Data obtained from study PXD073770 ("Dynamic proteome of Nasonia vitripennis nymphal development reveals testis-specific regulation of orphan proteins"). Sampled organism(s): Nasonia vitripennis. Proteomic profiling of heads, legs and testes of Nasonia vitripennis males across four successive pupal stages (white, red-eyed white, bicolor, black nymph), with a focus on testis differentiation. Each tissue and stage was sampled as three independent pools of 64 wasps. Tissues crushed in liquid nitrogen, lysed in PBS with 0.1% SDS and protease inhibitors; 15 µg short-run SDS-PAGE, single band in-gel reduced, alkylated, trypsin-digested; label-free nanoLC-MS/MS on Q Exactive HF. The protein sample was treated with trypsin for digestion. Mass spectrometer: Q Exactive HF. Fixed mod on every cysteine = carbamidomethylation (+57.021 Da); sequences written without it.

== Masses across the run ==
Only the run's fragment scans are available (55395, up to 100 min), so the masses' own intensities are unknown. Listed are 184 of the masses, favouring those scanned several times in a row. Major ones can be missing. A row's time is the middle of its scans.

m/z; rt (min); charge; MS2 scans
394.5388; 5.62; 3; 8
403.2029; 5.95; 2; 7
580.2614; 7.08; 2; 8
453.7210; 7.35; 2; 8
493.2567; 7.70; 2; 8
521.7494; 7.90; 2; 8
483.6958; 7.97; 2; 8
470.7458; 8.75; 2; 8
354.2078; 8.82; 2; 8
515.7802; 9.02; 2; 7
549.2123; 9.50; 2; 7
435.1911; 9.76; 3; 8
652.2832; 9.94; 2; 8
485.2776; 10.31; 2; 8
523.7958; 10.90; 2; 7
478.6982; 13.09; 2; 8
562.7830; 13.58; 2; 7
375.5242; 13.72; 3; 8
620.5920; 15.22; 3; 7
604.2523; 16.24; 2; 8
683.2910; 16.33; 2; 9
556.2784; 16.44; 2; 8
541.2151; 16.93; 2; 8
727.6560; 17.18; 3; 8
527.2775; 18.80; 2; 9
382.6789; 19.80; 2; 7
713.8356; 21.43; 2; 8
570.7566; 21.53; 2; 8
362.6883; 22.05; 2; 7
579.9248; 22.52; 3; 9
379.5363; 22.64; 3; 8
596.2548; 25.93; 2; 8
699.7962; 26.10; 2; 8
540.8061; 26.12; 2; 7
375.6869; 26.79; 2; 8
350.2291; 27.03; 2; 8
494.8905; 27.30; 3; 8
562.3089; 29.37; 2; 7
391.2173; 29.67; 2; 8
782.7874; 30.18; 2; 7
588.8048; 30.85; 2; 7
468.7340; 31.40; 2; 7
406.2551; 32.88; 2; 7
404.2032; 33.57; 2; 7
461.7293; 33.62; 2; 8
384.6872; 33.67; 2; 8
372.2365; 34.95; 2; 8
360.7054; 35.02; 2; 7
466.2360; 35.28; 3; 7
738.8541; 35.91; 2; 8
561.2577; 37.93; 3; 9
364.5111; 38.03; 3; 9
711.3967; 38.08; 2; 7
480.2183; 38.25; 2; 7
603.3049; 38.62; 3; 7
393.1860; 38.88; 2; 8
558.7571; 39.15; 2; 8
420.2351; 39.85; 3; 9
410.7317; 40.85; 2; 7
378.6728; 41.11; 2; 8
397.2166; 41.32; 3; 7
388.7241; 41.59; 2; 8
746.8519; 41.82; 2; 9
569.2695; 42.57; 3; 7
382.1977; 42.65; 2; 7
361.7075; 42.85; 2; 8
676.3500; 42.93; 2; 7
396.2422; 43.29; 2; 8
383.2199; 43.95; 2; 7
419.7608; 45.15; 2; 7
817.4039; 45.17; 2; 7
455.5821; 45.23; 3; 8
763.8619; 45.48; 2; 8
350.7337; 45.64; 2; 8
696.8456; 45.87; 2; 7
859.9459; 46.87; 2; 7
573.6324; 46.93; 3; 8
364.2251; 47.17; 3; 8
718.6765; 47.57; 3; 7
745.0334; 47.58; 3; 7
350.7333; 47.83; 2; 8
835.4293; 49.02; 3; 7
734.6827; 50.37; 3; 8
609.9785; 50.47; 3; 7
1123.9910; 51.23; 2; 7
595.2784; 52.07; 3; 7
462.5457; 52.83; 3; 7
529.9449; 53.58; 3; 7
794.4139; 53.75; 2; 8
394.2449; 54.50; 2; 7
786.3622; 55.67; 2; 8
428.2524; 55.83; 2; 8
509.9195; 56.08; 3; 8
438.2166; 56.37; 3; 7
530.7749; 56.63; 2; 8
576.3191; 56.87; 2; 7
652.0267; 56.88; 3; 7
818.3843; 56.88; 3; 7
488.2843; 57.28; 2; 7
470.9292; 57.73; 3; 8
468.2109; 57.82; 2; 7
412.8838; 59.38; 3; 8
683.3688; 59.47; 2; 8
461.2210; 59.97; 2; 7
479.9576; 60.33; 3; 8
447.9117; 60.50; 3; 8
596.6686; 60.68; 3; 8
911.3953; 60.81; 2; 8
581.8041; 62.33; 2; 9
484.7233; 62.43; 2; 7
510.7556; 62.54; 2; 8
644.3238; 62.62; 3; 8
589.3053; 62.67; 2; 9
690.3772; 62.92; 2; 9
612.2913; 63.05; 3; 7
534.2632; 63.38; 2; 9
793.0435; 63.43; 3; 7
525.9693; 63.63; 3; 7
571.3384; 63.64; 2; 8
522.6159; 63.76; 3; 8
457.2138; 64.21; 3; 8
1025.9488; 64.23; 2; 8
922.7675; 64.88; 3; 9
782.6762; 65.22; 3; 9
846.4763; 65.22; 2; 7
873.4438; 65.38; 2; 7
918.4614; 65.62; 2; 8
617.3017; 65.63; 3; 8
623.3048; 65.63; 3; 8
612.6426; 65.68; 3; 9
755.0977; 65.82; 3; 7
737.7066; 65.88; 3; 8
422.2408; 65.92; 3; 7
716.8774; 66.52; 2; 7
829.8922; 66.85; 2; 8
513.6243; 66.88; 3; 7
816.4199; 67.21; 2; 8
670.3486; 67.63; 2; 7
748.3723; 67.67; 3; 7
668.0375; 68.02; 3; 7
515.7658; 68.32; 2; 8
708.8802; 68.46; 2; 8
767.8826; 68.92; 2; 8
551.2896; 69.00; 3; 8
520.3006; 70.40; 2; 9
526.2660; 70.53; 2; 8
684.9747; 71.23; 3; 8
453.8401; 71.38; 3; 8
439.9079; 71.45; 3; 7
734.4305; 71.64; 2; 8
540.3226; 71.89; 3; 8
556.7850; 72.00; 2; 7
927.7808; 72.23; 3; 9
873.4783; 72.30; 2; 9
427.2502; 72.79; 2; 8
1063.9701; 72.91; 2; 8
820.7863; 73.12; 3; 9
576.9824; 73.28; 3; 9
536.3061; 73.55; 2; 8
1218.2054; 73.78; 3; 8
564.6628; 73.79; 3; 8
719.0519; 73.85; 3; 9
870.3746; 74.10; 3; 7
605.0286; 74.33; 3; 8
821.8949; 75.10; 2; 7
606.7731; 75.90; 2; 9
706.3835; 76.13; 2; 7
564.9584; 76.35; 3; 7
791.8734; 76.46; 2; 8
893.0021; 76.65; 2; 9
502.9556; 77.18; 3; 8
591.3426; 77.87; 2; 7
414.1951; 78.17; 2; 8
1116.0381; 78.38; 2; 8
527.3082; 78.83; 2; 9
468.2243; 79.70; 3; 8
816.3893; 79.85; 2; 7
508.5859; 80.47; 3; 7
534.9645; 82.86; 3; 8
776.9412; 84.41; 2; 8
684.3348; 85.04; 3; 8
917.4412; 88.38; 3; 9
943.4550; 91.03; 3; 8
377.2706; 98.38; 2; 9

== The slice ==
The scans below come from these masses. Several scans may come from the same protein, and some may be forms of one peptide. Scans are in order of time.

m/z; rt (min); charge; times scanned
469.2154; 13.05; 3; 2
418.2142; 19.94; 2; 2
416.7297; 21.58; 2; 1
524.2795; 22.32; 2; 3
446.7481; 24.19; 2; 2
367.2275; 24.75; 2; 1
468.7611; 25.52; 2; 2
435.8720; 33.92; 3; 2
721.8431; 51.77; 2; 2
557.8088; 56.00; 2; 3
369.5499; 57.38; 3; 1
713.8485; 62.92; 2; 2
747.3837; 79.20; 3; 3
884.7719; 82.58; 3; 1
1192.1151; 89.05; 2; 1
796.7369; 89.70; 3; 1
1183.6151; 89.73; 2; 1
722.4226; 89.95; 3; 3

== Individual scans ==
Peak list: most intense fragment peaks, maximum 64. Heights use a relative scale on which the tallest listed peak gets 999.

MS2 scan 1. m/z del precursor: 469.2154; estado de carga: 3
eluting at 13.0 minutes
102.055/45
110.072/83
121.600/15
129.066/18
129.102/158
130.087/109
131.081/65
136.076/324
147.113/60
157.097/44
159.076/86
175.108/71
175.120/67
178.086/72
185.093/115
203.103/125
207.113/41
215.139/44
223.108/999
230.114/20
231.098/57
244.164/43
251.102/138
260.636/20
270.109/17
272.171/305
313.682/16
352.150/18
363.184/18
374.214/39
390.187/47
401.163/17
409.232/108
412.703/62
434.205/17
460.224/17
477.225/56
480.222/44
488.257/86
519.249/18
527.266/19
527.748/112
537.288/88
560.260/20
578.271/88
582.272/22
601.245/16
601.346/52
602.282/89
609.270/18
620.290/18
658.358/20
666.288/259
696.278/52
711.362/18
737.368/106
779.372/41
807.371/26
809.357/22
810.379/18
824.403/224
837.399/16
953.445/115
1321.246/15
Peak labels: 223.108 -> a2, 136.076 -> imm. Y, 272.171 -> y2, 824.403 -> y7, 251.102 -> b2, 203.103 -> int(TT), 953.445 -> y8, 185.093 -> int(TT-H2O), 527.748 -> y9^2+, 409.232 -> y3, 737.368 -> y6, 537.288 -> y4, 578.271 -> y10^2+, 110.072 -> imm. H, 175.108 -> int(TT-CO), 175.120 -> y1, 412.703 -> y7^2+, 231.098 -> int(TE), 477.225 -> y8^2+, 102.055 -> imm. E, 807.371 -> y7-NH3, 260.636 -> y4-NH3^2+, 352.150 -> b3
Possible identities:
1. SYTTESAEQHPR (confidence 0.99)
Source protein: Presequence protease, mitochondrial (100120144, A0A7M7G4T9)
Likely interfering peptide: SAIGEGM(ox)TR, charge 2, m/z 469.22; its peaks: 159.076 -> b2, 480.222 -> y4, 609.270 -> y5, 666.288 -> y6, 779.372 -> y7

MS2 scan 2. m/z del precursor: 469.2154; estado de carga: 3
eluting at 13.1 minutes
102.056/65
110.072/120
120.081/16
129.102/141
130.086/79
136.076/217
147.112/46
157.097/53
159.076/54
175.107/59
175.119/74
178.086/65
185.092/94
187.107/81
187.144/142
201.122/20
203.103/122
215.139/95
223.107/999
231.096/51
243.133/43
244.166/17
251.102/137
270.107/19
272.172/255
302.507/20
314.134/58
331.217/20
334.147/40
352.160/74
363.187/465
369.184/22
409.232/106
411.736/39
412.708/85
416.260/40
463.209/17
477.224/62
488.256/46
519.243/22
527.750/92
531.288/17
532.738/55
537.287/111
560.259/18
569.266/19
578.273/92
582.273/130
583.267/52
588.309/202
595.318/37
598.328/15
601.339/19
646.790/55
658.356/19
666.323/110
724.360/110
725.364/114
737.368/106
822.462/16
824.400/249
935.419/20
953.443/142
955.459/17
Same precursor as scan 1 and at about the same time. Shared peaks include that scan's y4, y6, y7, y7^2+, y8, y8^2+, y9^2+ and y10^2+.
Peak labels: 223.107 -> a2, 272.172 -> y2, 824.400 -> y7, 136.076 -> imm. Y, 953.443 -> y8, 251.102 -> b2, 203.103 -> int(TT), 110.072 -> imm. H, 537.287 -> y4, 737.368 -> y6, 409.232 -> y3, 185.092 -> int(TT-H2O), 578.273 -> y10^2+, 527.750 -> y9^2+, 412.708 -> y7^2+, 175.119 -> y1, 102.056 -> imm. E, 477.224 -> y8^2+, 175.107 -> int(TT-CO), 159.076 -> int(SA), 231.096 -> int(TE), 369.184 -> y6^2+, 569.266 -> y10-H2O^2+, 463.209 -> prec-H2O^3+
Possible identities:
1. SYTTESAEQHPR (confidence 0.99)
Source protein: Presequence protease, mitochondrial (100120144, A0A7M7G4T9)

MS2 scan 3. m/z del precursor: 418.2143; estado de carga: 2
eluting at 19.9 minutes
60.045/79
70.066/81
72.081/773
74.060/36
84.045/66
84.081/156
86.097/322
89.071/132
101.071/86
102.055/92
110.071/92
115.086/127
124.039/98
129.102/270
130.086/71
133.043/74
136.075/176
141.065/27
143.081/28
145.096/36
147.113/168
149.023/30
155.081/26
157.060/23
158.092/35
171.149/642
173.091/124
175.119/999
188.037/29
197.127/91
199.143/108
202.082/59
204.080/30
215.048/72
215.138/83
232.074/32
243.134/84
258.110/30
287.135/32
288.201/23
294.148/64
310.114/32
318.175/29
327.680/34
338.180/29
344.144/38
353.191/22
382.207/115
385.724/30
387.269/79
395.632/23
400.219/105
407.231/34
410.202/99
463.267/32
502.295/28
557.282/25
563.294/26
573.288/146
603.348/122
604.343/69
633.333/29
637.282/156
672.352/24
Peak labels: 72.081 -> imm. V, 171.149 -> a2, 86.097 -> imm. L/I, 129.102 -> y1-H2O, 147.113 -> y1, 84.081 -> imm. K-NH3, 637.282 -> y5, 573.288 -> y5-CH4SO, 199.143 -> b2, 130.086 -> y1-NH3, 294.148 -> y2, 344.144 -> int(DDL), 407.231 -> y3, 672.352 -> y6-CH4SO
Possible identities:
1. VVDDLM(ox)K (confidence 0.95)
Source protein: Presequence protease, mitochondrial (100120144, A0A7M7G4T9)

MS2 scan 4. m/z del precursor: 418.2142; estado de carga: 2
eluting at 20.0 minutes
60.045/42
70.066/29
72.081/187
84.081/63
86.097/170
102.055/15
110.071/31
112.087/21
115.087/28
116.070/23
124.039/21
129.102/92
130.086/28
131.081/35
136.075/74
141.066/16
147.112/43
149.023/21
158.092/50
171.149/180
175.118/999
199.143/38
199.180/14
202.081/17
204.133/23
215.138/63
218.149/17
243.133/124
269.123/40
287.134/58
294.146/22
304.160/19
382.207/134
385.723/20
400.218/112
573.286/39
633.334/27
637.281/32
Same precursor as scan 3 and at about the same time. Shared peaks include that scan's b2, y1, y2 and y5.
Peak labels: 72.081 -> imm. V, 171.149 -> a2, 86.097 -> imm. L/I, 129.102 -> y1-H2O, 84.081 -> imm. K-NH3, 147.112 -> y1, 573.286 -> y5-CH4SO, 199.143 -> b2, 637.281 -> y5, 130.086 -> y1-NH3, 294.146 -> y2
Possible identities:
1. VVDDLM(ox)K (confidence 0.98)
Source protein: Presequence protease, mitochondrial (100120144, A0A7M7G4T9)

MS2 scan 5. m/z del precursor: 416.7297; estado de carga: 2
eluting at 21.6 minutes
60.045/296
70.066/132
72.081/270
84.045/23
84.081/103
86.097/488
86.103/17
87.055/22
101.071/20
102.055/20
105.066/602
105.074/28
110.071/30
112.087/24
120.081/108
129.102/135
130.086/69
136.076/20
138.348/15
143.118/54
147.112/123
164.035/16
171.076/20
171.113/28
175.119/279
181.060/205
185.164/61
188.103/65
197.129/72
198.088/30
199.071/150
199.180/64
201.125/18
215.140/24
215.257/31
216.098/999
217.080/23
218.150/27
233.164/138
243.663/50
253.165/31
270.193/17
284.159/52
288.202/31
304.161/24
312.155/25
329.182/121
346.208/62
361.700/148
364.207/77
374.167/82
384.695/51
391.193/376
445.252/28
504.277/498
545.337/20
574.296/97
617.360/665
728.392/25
Peak labels: 216.098 -> b2, 617.360 -> y5, 504.277 -> y4, 86.097 -> imm. L/I, 391.193 -> y3, 60.045 -> a1, 175.119 -> y1, 199.071 -> b2-NH3, 329.182 -> b3, 374.167 -> y3-NH3, 364.207 -> y6-H2O^2+, 188.103 -> a2, 198.088 -> b2-H2O, 312.155 -> b3-NH3, 728.392 -> y6-NH3, 112.087 -> imm. R-NH3, 304.161 -> y2, 84.045 -> imm. E-H2O, 217.080 -> int(SE), 101.071 -> imm. Q, 102.055 -> imm. E
Possible identities:
1. SQLISER (confidence 0.99)
Source protein: Presequence protease, mitochondrial (100120144, A0A7M7G4T9)

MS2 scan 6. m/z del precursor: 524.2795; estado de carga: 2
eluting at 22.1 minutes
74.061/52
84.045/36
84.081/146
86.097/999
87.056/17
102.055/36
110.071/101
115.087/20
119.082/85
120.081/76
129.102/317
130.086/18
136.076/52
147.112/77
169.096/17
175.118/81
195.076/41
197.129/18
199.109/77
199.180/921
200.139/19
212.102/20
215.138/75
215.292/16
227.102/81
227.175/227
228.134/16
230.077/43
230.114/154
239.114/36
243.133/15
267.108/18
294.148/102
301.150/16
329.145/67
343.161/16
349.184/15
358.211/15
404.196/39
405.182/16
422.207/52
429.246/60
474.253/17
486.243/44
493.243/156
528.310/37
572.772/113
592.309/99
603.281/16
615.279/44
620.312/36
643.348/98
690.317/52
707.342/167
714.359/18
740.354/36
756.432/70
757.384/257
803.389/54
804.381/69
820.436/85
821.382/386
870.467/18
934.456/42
Peak labels: 86.097 -> imm. L/I, 199.180 -> a2, 821.382 -> y7, 129.102 -> y1-H2O, 757.384 -> y7-CH4SO, 227.175 -> b2, 707.342 -> y6, 493.243 -> y4, 84.081 -> imm. K-NH3, 294.148 -> y2, 592.309 -> y5, 147.112 -> y1, 329.145 -> int(NDV), 429.246 -> y4-CH4SO, 422.207 -> y3, 690.317 -> y6-NH3, 230.077 -> int(ND), 934.456 -> y8, 404.196 -> y3-H2O, 528.310 -> y5-CH4SO, 84.045 -> imm. Q-NH3, 200.139 -> int(IN-CO), 870.467 -> y8-CH4SO, 130.086 -> y1-NH3, 87.056 -> imm. N, 405.182 -> y3-NH3, 343.161 -> int(IND), 228.134 -> int(IN), 358.211 -> y3-CH4SO
Possible identities:
1. IINDVAQM(ox)K (confidence 0.99)
Source protein: Presequence protease, mitochondrial (100120144, A0A7M7G4T9)

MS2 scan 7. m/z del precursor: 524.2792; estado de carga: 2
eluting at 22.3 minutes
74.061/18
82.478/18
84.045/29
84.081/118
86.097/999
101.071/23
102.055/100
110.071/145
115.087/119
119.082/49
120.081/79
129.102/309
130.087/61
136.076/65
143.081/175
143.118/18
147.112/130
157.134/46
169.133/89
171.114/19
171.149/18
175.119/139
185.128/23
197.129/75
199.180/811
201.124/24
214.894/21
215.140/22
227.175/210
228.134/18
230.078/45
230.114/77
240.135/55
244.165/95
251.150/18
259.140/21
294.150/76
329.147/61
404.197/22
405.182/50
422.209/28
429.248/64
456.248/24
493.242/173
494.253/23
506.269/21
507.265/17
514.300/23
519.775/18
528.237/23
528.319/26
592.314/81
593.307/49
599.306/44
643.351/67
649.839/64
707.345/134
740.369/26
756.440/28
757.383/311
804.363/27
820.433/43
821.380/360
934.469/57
Same precursor as scan 6 and at about the same time. Recurring here: that scan's y1, y2, y3, y4, y5, y6, y7 and y8.
Peak labels: 86.097 -> imm. L/I, 199.180 -> a2, 821.380 -> y7, 757.383 -> y7-CH4SO, 129.102 -> y1-H2O, 227.175 -> b2, 493.242 -> y4, 707.345 -> y6, 147.112 -> y1, 84.081 -> imm. K-NH3, 592.314 -> y5, 294.150 -> y2, 429.248 -> y4-CH4SO, 130.087 -> y1-NH3, 329.147 -> int(NDV), 934.469 -> y8, 405.182 -> y3-NH3, 230.078 -> int(ND), 84.045 -> imm. Q-NH3, 422.209 -> y3, 804.363 -> y7-NH3, 528.319 -> y5-CH4SO, 456.248 -> b4, 101.071 -> imm. Q, 404.197 -> y3-H2O, 171.114 -> int(VA), 228.134 -> int(IN), 143.118 -> int(VA-CO)
Possible identities:
1. IINDVAQM(ox)K (confidence 0.99)
Source protein: Presequence protease, mitochondrial (100120144, A0A7M7G4T9)

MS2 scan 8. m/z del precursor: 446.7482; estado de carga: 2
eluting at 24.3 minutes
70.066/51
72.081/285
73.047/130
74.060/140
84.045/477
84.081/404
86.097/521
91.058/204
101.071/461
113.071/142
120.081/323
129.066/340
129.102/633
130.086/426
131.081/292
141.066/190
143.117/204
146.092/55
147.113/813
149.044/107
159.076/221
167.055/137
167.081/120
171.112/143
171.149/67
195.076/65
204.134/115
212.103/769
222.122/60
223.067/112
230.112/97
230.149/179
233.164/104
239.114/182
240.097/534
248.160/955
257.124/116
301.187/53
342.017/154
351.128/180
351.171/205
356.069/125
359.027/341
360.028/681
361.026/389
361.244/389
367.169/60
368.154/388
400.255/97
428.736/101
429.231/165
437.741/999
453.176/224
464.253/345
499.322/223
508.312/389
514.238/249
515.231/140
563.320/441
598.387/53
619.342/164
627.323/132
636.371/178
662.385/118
Peak labels: 437.741 -> prec-H2O^2+, 248.160 -> y2, 147.113 -> y1, 129.102 -> y1-H2O, 240.097 -> b2-NH3, 86.097 -> imm. L/I, 84.045 -> imm. Q-NH3, 101.071 -> a1, 130.086 -> y1-NH3, 84.081 -> imm. K-NH3, 361.244 -> y3, 508.312 -> y4, 368.154 -> b3-NH3, 120.081 -> imm. F, 514.238 -> b4-H2O, 239.114 -> b2-H2O, 230.149 -> y2-H2O, 636.371 -> y5, 619.342 -> y5-NH3, 74.060 -> imm. T, 627.323 -> b5-H2O, 257.124 -> b2, 367.169 -> b3-H2O
Possible identities:
1. QQQFLTK (confidence 0.99)
Source protein: Presequence protease, mitochondrial (100120144, A0A7M7G4T9)
Likely interfering peptide: GTAVVLM(ox)GK, charge 2, m/z 446.25; its peaks: 159.076 -> b2, 204.134 -> y2, 230.112 -> b3, 351.171 -> y3, 464.253 -> y4, 563.320 -> y5, 662.385 -> y6

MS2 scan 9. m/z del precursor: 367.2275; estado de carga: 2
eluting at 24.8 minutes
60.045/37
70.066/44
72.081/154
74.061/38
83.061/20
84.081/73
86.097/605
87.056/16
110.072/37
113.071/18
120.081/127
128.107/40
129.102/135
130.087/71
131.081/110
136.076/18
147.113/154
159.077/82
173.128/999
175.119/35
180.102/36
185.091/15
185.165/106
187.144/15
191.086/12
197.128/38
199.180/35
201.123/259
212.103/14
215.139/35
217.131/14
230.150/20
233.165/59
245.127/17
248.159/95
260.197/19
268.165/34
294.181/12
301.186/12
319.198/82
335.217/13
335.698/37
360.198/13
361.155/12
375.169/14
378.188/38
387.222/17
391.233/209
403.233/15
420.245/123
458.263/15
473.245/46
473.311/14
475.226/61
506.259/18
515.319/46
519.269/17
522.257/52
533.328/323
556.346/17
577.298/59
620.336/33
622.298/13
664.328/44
Peak labels: 173.128 -> a2, 86.097 -> imm. L/I, 533.328 -> y5, 201.123 -> b2, 147.113 -> y1, 129.102 -> y1-H2O, 420.245 -> y4, 248.159 -> y2, 319.198 -> y3, 84.081 -> imm. K-NH3, 130.087 -> y1-NH3, 515.319 -> y5-H2O, 197.128 -> int(LT-H2O), 74.061 -> imm. T, 60.045 -> a1, 215.139 -> int(LT), 230.150 -> y2-H2O, 387.222 -> int(LTAT), 187.144 -> int(LT-CO), 301.186 -> y3-H2O
Possible identities:
1. SILTATK (confidence 0.90)
Source protein: Presequence protease, mitochondrial (100120144, A0A7M7G4T9)

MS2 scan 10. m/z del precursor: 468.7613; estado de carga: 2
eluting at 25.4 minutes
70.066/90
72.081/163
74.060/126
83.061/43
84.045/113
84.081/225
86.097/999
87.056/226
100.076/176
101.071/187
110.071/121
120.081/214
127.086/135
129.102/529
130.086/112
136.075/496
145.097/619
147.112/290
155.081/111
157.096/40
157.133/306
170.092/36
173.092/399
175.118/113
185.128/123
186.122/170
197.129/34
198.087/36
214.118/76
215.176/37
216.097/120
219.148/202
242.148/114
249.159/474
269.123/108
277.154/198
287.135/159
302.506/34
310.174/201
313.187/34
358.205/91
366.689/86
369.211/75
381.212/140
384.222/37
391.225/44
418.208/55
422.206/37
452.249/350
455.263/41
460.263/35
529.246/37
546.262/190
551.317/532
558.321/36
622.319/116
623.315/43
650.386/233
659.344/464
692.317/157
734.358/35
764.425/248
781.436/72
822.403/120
Peak labels: 145.097 -> a2, 551.317 -> y5, 129.102 -> y1-H2O, 136.075 -> imm. Y, 173.092 -> b2, 452.249 -> y4, 147.112 -> y1, 764.425 -> y7, 650.386 -> y6, 87.056 -> imm. N, 84.081 -> imm. K-NH3, 310.174 -> y2, 72.081 -> imm. V, 287.135 -> b3, 381.212 -> y3, 74.060 -> imm. T, 242.148 -> int(VAA), 130.086 -> y1-NH3, 155.081 -> b2-H2O, 269.123 -> b3-H2O, 384.222 -> int(NVVA), 313.187 -> int(NVV)
Possible identities:
1. ATNVVAAYK (confidence 0.99)
Source protein: Presequence protease, mitochondrial (100120144, A0A7M7G4T9)

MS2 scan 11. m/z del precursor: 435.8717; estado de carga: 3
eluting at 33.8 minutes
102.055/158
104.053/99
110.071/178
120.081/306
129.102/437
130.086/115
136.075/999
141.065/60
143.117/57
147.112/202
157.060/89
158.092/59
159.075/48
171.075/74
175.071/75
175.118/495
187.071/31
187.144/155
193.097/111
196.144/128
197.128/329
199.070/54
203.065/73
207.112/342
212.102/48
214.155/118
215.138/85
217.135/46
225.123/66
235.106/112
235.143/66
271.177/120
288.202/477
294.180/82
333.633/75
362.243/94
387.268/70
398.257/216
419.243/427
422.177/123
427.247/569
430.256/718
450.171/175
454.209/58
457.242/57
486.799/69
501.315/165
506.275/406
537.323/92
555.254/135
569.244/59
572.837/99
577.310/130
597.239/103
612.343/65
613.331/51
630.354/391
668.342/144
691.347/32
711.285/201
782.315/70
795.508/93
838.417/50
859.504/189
Peak labels: 175.118 -> y1, 288.202 -> y2, 419.243 -> y3, 506.275 -> y4, 120.081 -> imm. F, 711.285 -> b6-H2O, 110.071 -> imm. H, 450.171 -> b4-H2O, 102.055 -> a1, 577.310 -> y5, 271.177 -> y2-NH3, 597.239 -> b5-H2O, 104.053 -> imm. M, 782.315 -> b7-H2O, 158.092 -> y1-NH3, 199.070 -> b2-H2O, 838.417 -> y7, 691.347 -> y6
Possible identities:
1. ESNHFNASMLR (confidence 0.99)
Source protein: Presequence protease, mitochondrial (100120144, A0A7M7G4T9)

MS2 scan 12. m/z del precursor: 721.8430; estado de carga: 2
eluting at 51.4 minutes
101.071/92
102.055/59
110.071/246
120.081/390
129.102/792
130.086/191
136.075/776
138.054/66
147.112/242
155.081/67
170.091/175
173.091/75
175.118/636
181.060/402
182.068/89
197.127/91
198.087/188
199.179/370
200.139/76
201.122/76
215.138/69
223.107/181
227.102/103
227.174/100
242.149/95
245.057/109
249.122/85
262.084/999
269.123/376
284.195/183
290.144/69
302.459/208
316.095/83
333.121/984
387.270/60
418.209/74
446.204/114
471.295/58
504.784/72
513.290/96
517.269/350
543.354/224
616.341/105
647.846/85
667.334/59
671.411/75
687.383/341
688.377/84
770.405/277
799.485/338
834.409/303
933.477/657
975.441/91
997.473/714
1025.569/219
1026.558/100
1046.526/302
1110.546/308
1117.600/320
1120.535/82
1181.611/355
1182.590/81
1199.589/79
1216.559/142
Peak labels: 262.084 -> b2, 333.121 -> b3, 136.075 -> imm. Y, 997.473 -> y8, 933.477 -> y8-CH4SO, 175.118 -> y1, 269.123 -> b3-CH4SO, 517.269 -> y4, 1117.600 -> y10-CH4SO, 1110.546 -> y9, 834.409 -> y7, 198.087 -> b2-CH4SO, 446.204 -> b4, 245.057 -> b2-NH3, 616.341 -> y5, 316.095 -> b3-NH3, 418.209 -> a4, 290.144 -> y2
Possible identities:
1. NM(ox)ALYM(ox)AVNIDR (confidence 0.99)
Source protein: Presequence protease, mitochondrial (100120144, A0A7M7G4T9)

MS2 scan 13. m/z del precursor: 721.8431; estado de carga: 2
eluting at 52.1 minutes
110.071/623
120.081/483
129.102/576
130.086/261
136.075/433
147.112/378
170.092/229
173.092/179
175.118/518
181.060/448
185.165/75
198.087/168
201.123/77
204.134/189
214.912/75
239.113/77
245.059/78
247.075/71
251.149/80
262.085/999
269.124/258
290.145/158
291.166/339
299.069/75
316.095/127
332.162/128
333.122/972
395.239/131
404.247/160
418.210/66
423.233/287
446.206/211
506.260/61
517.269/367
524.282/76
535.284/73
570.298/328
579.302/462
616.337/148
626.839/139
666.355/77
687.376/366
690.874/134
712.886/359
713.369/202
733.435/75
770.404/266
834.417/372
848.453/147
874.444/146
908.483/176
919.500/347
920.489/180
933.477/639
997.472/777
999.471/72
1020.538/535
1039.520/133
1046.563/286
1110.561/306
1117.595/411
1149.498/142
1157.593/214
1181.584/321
The same precursor as scan 12. Shared peaks include scan 12's b4, y1, y2, y4, y5, y7, y8 and y9.
Peak labels: 262.085 -> b2, 333.122 -> b3, 997.472 -> y8, 933.477 -> y8-CH4SO, 175.118 -> y1, 136.075 -> imm. Y, 1117.595 -> y10-CH4SO, 834.417 -> y7, 517.269 -> y4, 687.376 -> y6, 1181.584 -> y10, 1110.561 -> y9, 1046.563 -> y9-CH4SO, 269.124 -> b3-CH4SO, 446.206 -> b4, 198.087 -> b2-CH4SO, 290.145 -> y2, 616.337 -> y5, 332.162 -> int(M(ox)AL), 316.095 -> b3-NH3, 245.059 -> b2-NH3, 418.210 -> a4
Possible identities:
1. NM(ox)ALYM(ox)AVNIDR (confidence 0.99)
Source protein: Presequence protease, mitochondrial (100120144, A0A7M7G4T9)

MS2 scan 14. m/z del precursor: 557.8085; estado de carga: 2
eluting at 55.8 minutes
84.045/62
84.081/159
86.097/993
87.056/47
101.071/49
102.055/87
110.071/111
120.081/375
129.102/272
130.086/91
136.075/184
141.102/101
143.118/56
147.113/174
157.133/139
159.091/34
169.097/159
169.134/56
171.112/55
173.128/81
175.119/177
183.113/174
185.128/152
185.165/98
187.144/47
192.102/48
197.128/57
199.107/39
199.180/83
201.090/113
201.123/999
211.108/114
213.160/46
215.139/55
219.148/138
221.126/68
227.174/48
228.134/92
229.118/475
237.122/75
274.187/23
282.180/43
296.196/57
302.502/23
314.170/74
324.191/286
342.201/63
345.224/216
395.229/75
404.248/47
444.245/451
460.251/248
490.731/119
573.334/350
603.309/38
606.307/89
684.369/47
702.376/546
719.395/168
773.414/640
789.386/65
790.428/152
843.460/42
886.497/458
Peak labels: 201.123 -> a2, 86.097 -> imm. L/I, 773.414 -> y7, 702.376 -> y6, 229.118 -> b2, 886.497 -> y8, 573.334 -> y5, 324.191 -> b3-H2O, 460.251 -> y4, 345.224 -> y3, 175.119 -> y1, 185.128 -> int(LA), 157.133 -> int(LA-CO), 211.108 -> b2-H2O, 185.165 -> int(VL-CO), 102.055 -> a1, 395.229 -> b4-H2O, 314.170 -> int(LAE), 342.201 -> b3, 84.045 -> imm. E-H2O, 143.118 -> int(AV-CO), 171.112 -> int(AV), 684.369 -> y6-H2O, 213.160 -> int(VL), 274.187 -> y2
Possible identities:
1. EVLAEIDAVR (confidence 0.99)
Source protein: Presequence protease, mitochondrial (100120144, A0A7M7G4T9)

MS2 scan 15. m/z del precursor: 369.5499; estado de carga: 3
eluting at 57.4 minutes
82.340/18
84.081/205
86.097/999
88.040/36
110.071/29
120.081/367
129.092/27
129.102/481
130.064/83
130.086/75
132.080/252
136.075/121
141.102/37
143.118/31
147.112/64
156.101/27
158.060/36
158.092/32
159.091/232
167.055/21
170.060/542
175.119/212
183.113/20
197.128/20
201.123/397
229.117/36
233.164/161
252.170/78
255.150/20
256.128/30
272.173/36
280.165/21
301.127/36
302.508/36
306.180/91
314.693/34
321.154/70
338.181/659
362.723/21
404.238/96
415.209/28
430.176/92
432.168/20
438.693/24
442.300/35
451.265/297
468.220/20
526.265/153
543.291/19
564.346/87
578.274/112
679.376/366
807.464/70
Peak labels: 86.097 -> imm. L/I, 338.181 -> y2, 201.123 -> int(DL-CO), 679.376 -> y5, 451.265 -> y3, 159.091 -> imm. W, 175.119 -> y1, 84.081 -> imm. K-NH3, 526.265 -> b4-NH3, 136.075 -> imm. Y, 404.238 -> y6^2+, 564.346 -> y4, 807.464 -> y6, 321.154 -> y2-NH3, 229.117 -> int(DL), 88.040 -> imm. D, 272.173 -> a2, 158.092 -> y1-NH3, 543.291 -> b4
Possible identities:
1. WIKDLLYR (confidence 0.99)
Source protein: Presequence protease, mitochondrial (100120144, A0A7M7G4T9)

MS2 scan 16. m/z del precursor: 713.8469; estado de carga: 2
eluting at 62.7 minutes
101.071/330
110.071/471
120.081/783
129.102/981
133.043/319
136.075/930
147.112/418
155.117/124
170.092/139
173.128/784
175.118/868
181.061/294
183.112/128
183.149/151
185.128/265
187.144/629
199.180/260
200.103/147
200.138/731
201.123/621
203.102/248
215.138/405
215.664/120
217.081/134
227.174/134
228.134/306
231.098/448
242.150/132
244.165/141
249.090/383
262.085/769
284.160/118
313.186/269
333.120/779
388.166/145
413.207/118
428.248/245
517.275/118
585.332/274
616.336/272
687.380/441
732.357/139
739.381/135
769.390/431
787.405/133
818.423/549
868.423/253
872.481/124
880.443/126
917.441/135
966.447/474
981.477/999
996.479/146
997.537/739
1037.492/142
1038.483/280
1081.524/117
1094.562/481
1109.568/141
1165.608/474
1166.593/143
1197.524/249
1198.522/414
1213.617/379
Against scan 12, the neutral mass is about 15.99 Da lighter. The peaks in common include scan 12's b2, b3, y1, y4 and y5. Moved by the same mass: scan 12's y7 to 818.423, y8 to 981.477, y9 to 1094.562.
Peak labels: 981.477 -> y8, 136.075 -> imm. Y, 175.118 -> y1, 333.120 -> b3, 262.085 -> b2, 818.423 -> y7, 1094.562 -> y9, 1165.608 -> y10, 687.380 -> y6, 616.336 -> y5, 517.275 -> y4
Possible identities:
1. NM(ox)ALYMAVNIDR (confidence 0.99)
Source protein: Presequence protease, mitochondrial (100120144, A0A7M7G4T9)

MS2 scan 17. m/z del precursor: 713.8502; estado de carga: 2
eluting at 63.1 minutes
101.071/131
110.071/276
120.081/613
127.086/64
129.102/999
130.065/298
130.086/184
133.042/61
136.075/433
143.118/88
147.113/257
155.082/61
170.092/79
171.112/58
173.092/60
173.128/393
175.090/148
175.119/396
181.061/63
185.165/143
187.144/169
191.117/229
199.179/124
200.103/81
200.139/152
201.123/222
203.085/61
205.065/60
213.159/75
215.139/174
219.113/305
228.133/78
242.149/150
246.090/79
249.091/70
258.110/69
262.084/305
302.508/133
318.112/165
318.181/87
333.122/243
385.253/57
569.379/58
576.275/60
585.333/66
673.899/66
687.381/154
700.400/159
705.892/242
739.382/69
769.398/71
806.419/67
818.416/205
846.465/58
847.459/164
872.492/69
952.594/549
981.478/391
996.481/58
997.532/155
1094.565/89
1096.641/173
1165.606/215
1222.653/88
The same precursor as scan 16 and at about the same time. Shared peaks include that scan's b2, b3, y1, y6, y7, y8, y9 and y10.
Peak labels: 136.075 -> imm. Y, 175.119 -> y1, 981.478 -> y8, 262.084 -> b2, 333.122 -> b3, 1165.606 -> y10, 818.416 -> y7, 687.381 -> y6, 1094.565 -> y9
Possible identities:
1. NM(ox)ALYMAVNIDR (confidence 0.90)
Source protein: Presequence protease, mitochondrial (100120144, A0A7M7G4T9)

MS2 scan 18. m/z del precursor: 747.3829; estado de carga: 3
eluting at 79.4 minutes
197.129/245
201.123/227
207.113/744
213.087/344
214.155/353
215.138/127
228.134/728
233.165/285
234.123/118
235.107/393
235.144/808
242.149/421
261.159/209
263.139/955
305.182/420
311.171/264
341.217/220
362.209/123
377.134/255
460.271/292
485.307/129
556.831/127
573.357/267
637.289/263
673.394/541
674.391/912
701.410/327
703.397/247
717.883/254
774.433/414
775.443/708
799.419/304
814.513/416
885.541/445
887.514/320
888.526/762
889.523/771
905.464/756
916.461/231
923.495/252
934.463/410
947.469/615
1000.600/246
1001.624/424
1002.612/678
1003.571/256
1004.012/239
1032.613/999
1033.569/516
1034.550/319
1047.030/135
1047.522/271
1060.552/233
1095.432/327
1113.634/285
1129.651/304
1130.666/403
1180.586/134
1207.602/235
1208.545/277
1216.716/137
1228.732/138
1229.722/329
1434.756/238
Peak labels: 1032.613 -> y9, 207.113 -> a2, 885.541 -> y8, 814.513 -> y7, 235.107 -> b2, 701.410 -> y6, 1095.432 -> b10, 460.271 -> y4, 1047.522 -> b19^2+, 573.357 -> y5, 377.134 -> b3-H2O, 923.495 -> y17^2+, 201.123 -> y2-NH3, 1216.716 -> y11, 1047.030 -> y19^2+
Possible identities:
1. FSCGAYSHNAIFALQLELAK (confidence 0.90)
Source protein: Presequence protease, mitochondrial (100120144, A0A7M7G4T9)
Likely interfering peptide: VAEEHAPSIVFIDEIDAVGTK, charge 3, m/z 747.38; its peaks: 305.182 -> y3, 637.289 -> b6, 703.397 -> y7, 934.463 -> b9, 947.469 -> y9, 1060.552 -> y10

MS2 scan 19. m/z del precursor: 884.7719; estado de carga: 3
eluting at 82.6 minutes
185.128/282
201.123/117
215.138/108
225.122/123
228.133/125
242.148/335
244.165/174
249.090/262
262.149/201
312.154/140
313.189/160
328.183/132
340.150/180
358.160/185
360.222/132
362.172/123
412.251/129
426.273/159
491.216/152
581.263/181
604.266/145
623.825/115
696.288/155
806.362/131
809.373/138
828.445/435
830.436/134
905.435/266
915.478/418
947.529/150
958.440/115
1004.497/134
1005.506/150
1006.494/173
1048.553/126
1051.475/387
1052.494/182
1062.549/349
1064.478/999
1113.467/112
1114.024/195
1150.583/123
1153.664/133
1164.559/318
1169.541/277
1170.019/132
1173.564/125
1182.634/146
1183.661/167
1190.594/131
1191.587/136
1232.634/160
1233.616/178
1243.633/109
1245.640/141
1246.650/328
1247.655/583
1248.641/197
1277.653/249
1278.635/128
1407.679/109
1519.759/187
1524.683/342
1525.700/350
Peak labels: 1064.478 -> y18^2+, 1524.683 -> y13, 185.128 -> b2, 1169.541 -> y20-NH3^2+, 1114.024 -> y19^2+, 426.273 -> b4, 225.122 -> y4^2+, 958.440 -> y16^2+, 1113.467 -> y10
Possible identities:
1. LAIQVPDVYEPWKEFSDADNSTK (confidence 0.90)
Source protein: Presequence protease, mitochondrial (100120144, A0A7M7G4T9)
Likely interfering peptide: ADKDTFQVVLDVQQFSPEEINVK, charge 3, m/z 883.78; its peaks: 360.222 -> y3, 806.362 -> b7, 828.445 -> y7, 905.435 -> b8, 915.478 -> y8, 1004.497 -> b9, 1062.549 -> y9

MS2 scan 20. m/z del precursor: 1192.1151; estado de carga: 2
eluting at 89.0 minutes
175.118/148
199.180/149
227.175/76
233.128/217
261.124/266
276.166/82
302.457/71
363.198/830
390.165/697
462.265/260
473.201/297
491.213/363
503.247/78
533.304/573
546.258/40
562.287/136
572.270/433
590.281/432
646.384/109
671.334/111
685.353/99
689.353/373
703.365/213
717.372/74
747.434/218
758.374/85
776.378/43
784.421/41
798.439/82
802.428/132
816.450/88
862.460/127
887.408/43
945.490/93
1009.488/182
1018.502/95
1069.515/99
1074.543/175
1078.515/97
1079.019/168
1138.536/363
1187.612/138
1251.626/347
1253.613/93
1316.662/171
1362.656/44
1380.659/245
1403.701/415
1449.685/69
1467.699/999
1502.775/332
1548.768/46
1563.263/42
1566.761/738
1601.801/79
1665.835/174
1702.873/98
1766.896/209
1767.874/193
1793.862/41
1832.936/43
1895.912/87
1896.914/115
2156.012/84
Peak labels: 1467.699 -> y13, 363.198 -> y3, 1566.761 -> y14, 390.165 -> int(PYE), 533.304 -> y5, 590.281 -> int(PYETV), 1403.701 -> y13-CH4SO, 689.353 -> int(PYETVV), 491.213 -> int(PYET), 1138.536 -> y10, 1251.626 -> y11, 261.124 -> int(PY), 462.265 -> y4, 1380.659 -> y12, 747.434 -> y7, 233.128 -> int(PY-CO), 1766.896 -> y16, 1009.488 -> y9, 1074.543 -> y10-CH4SO, 1665.835 -> y15, 1316.662 -> y12-CH4SO, 1079.019 -> y19^2+ 13C, 199.180 -> a2, 175.118 -> y1, 862.460 -> y8, 1896.914 -> y17 13C, 646.384 -> y6, 1069.515 -> y19-H2O^2+, 1702.873 -> y16-CH4SO, 1078.515 -> y19^2+, 945.490 -> y9-CH4SO, 816.450 -> b7, 1895.912 -> y17, 2156.012 -> y19, 798.439 -> b7-H2O, 276.166 -> y2, 503.247 -> int(IPYE), 227.175 -> b2, 717.372 -> b6, 1449.685 -> y13-H2O, 1548.768 -> y14-H2O, 1362.656 -> y12-H2O
Possible identities:
1. LIPYETVVSELEM(ox)DTIAVSTR picked at isotope +1 (confidence 0.99)
Source protein: Presequence protease, mitochondrial (100120144, A0A7M7G4T9)

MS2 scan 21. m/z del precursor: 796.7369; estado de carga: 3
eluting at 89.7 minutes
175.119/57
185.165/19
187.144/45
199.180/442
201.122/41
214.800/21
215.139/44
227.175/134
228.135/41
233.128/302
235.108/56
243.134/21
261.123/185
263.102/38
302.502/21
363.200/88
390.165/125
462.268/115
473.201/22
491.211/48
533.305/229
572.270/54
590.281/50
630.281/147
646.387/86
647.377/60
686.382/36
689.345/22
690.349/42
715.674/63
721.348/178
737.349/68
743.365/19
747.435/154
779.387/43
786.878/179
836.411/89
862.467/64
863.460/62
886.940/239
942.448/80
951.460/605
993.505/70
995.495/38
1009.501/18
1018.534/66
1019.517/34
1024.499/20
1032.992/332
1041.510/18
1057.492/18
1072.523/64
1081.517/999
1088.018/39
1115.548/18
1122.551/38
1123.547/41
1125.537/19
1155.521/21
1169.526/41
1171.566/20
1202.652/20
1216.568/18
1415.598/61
Peak labels: 1081.517 -> y19^2+, 951.460 -> y17^2+, 199.180 -> a2, 1032.992 -> y18^2+, 233.128 -> int(PY-CO), 886.940 -> y16^2+, 533.305 -> y5, 261.123 -> int(PY), 786.878 -> y14^2+, 721.348 -> y19^3+, 747.435 -> y7, 227.175 -> b2, 390.165 -> int(PYE), 462.268 -> y4, 836.411 -> y15^2+, 363.200 -> y3, 646.387 -> y6, 942.448 -> y17-H2O^2+, 993.505 -> y9, 737.349 -> y13^2+, 862.467 -> y8, 1072.523 -> y19-H2O^2+, 175.119 -> y1, 590.281 -> int(PYETV), 491.211 -> int(PYET), 187.144 -> int(TI-CO), 215.139 -> int(TI), 201.122 -> int(TV), 243.134 -> int(EL)
Possible identities:
1. LIPYETVVSELEMDTIAVSTR with a sodium ion in place of a proton (+21.982 Da) (unlocalised) (confidence 0.90)
Source protein: Presequence protease, mitochondrial (100120144, A0A7M7G4T9)

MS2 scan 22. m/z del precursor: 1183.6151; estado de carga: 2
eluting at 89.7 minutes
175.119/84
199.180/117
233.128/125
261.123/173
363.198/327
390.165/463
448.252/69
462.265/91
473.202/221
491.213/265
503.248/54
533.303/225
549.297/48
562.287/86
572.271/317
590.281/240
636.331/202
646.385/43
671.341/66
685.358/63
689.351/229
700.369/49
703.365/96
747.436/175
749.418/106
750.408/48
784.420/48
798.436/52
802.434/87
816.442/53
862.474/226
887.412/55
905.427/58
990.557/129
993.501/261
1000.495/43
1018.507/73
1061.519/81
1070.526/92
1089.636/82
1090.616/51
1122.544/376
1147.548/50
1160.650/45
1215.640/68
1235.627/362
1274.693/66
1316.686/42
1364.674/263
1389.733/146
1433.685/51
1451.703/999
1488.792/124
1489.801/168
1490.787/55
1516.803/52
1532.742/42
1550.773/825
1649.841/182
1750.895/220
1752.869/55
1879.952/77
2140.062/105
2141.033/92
Against scan 21, this peptide measures about 21.97 Da lighter. Recurring here: scan 21's y1, y3, y4, y5, y6, y7 and y9. Moved by the same mass, divided by the ion's charge: that scan's y19^2+ to 1070.526.
Peak labels: 1451.703 -> y13, 1550.773 -> y14, 390.165 -> int(PYE), 1122.544 -> y10, 1235.627 -> y11, 363.198 -> y3, 491.213 -> int(PYET), 1364.674 -> y12, 993.501 -> y9, 590.281 -> int(PYETV), 689.351 -> int(PYETVV), 533.303 -> y5, 1750.895 -> y16, 1649.841 -> y15, 747.436 -> y7, 261.123 -> int(PY), 233.128 -> int(PY-CO), 199.180 -> a2, 2140.062 -> y19, 1070.526 -> y19^2+, 462.265 -> y4, 175.119 -> y1, 1061.519 -> y19-H2O^2+, 503.248 -> int(IPYE), 816.442 -> b7, 798.436 -> b7-H2O, 1433.685 -> y13-H2O, 646.385 -> y6
Possible identities:
1. LIPYETVVSELEMDTIAVSTR (confidence 0.99)
Source protein: Presequence protease, mitochondrial (100120144, A0A7M7G4T9)
Likely interfering peptide: VSLFLSHNFGLTTVEEGEVVDNAVQLLSTSVSR, charge 3, m/z 1183.29; its peaks: 448.252 -> y4, 549.297 -> y5, 636.331 -> y6, 749.418 -> y7, 990.557 -> y9, 1389.733 -> y13, 1488.792 -> y14

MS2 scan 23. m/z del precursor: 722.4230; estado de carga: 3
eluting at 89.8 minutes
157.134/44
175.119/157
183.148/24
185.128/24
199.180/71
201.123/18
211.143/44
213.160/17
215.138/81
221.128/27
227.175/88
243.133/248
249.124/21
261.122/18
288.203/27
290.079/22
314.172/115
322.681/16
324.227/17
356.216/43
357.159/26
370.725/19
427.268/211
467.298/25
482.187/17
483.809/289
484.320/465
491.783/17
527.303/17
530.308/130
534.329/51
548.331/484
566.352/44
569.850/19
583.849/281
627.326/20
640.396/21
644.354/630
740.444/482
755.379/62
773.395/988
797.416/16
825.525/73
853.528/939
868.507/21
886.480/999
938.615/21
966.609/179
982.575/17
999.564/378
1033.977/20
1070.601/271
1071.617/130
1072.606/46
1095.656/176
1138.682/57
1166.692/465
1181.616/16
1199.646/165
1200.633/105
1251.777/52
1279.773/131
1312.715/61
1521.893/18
Peak labels: 886.480 -> y7, 773.395 -> y6, 853.528 -> b7, 644.354 -> y5, 548.331 -> b9^2+, 740.444 -> b6, 1166.692 -> b10, 484.320 -> y4, 999.564 -> y8, 483.809 -> b8^2+, 583.849 -> b10^2+, 1070.601 -> y9, 243.133 -> int(LE), 427.268 -> b7^2+, 966.609 -> b8, 1095.656 -> b9, 1199.646 -> y10, 175.119 -> y1, 1279.773 -> b11, 530.308 -> b4, 314.172 -> int(LEA), 227.175 -> int(LI), 215.138 -> int(LE-CO), 199.180 -> int(LI-CO), 755.379 -> y6-H2O, 1312.715 -> y11, 1251.777 -> a11, 157.134 -> int(AI-CO), 211.143 -> int(IP), 566.352 -> int(PLILE), 356.216 -> int(ILE), 288.203 -> y2, 357.159 -> int(CPV), 467.298 -> y4-NH3, 185.128 -> int(AI), 183.148 -> int(IP-CO), 290.079 -> int(EC), 938.615 -> a8, 640.396 -> b11^2+, 627.326 -> y5-NH3, 370.725 -> b6^2+, 261.122 -> int(PY), 1521.893 -> b13, 324.227 -> int(IPL), 213.160 -> int(VL), 322.681 -> y5^2+
Possible identities:
1. RPYIPLILEAILECPVLR (confidence 0.99)
Source protein: Presequence protease, mitochondrial (100120144, A0A7M7G4T9)

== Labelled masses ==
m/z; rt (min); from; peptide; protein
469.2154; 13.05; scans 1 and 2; SYTTESAEQHPR; Presequence protease, mitochondrial (A0A7M7G4T9)
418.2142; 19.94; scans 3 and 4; VVDDLM(ox)K; Presequence protease, mitochondrial (A0A7M7G4T9)
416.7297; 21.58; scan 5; SQLISER; Presequence protease, mitochondrial (A0A7M7G4T9)
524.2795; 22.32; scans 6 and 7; IINDVAQM(ox)K; Presequence protease, mitochondrial (A0A7M7G4T9)
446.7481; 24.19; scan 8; QQQFLTK; Presequence protease, mitochondrial (A0A7M7G4T9)
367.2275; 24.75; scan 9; SILTATK; Presequence protease, mitochondrial (A0A7M7G4T9)
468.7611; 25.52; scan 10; ATNVVAAYK; Presequence protease, mitochondrial (A0A7M7G4T9)
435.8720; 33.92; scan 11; ESNHFNASMLR; Presequence protease, mitochondrial (A0A7M7G4T9)
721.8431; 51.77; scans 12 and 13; NM(ox)ALYM(ox)AVNIDR; Presequence protease, mitochondrial (A0A7M7G4T9)
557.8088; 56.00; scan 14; EVLAEIDAVR; Presequence protease, mitochondrial (A0A7M7G4T9)
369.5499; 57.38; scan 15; WIKDLLYR; Presequence protease, mitochondrial (A0A7M7G4T9)
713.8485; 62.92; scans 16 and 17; NM(ox)ALYMAVNIDR; Presequence protease, mitochondrial (A0A7M7G4T9)
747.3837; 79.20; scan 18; FSCGAYSHNAIFALQLELAK; Presequence protease, mitochondrial (A0A7M7G4T9)
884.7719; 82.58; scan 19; LAIQVPDVYEPWKEFSDADNSTK; Presequence protease, mitochondrial (A0A7M7G4T9)
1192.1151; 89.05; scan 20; LIPYETVVSELEM(ox)DTIAVSTR picked at isotope +1; Presequence protease, mitochondrial (A0A7M7G4T9)
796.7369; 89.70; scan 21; LIPYETVVSELEMDTIAVSTR with a sodium ion in place of a proton (+21.982 Da); the site is not settled; Presequence protease, mitochondrial (A0A7M7G4T9)
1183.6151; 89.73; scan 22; LIPYETVVSELEMDTIAVSTR; Presequence protease, mitochondrial (A0A7M7G4T9)
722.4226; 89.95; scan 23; RPYIPLILEAILECPVLR; Presequence protease, mitochondrial (A0A7M7G4T9)

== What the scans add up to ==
- Scans 1, 2, 3, 4, 5, 6, 7, 8, 9, 10, 11, 12, 13, 14, 15, 16, 17, 18, 19, 20, 21, 22 and 23: 15 peptides of Presequence protease, mitochondrial (100120144, A0A7M7G4T9). These scans cover residues 535-546, 582-599, 603-623, 632-651, 658-672, 680-688, 694-700, 707-724, 737-788 and 886-894 of its 1023 residues.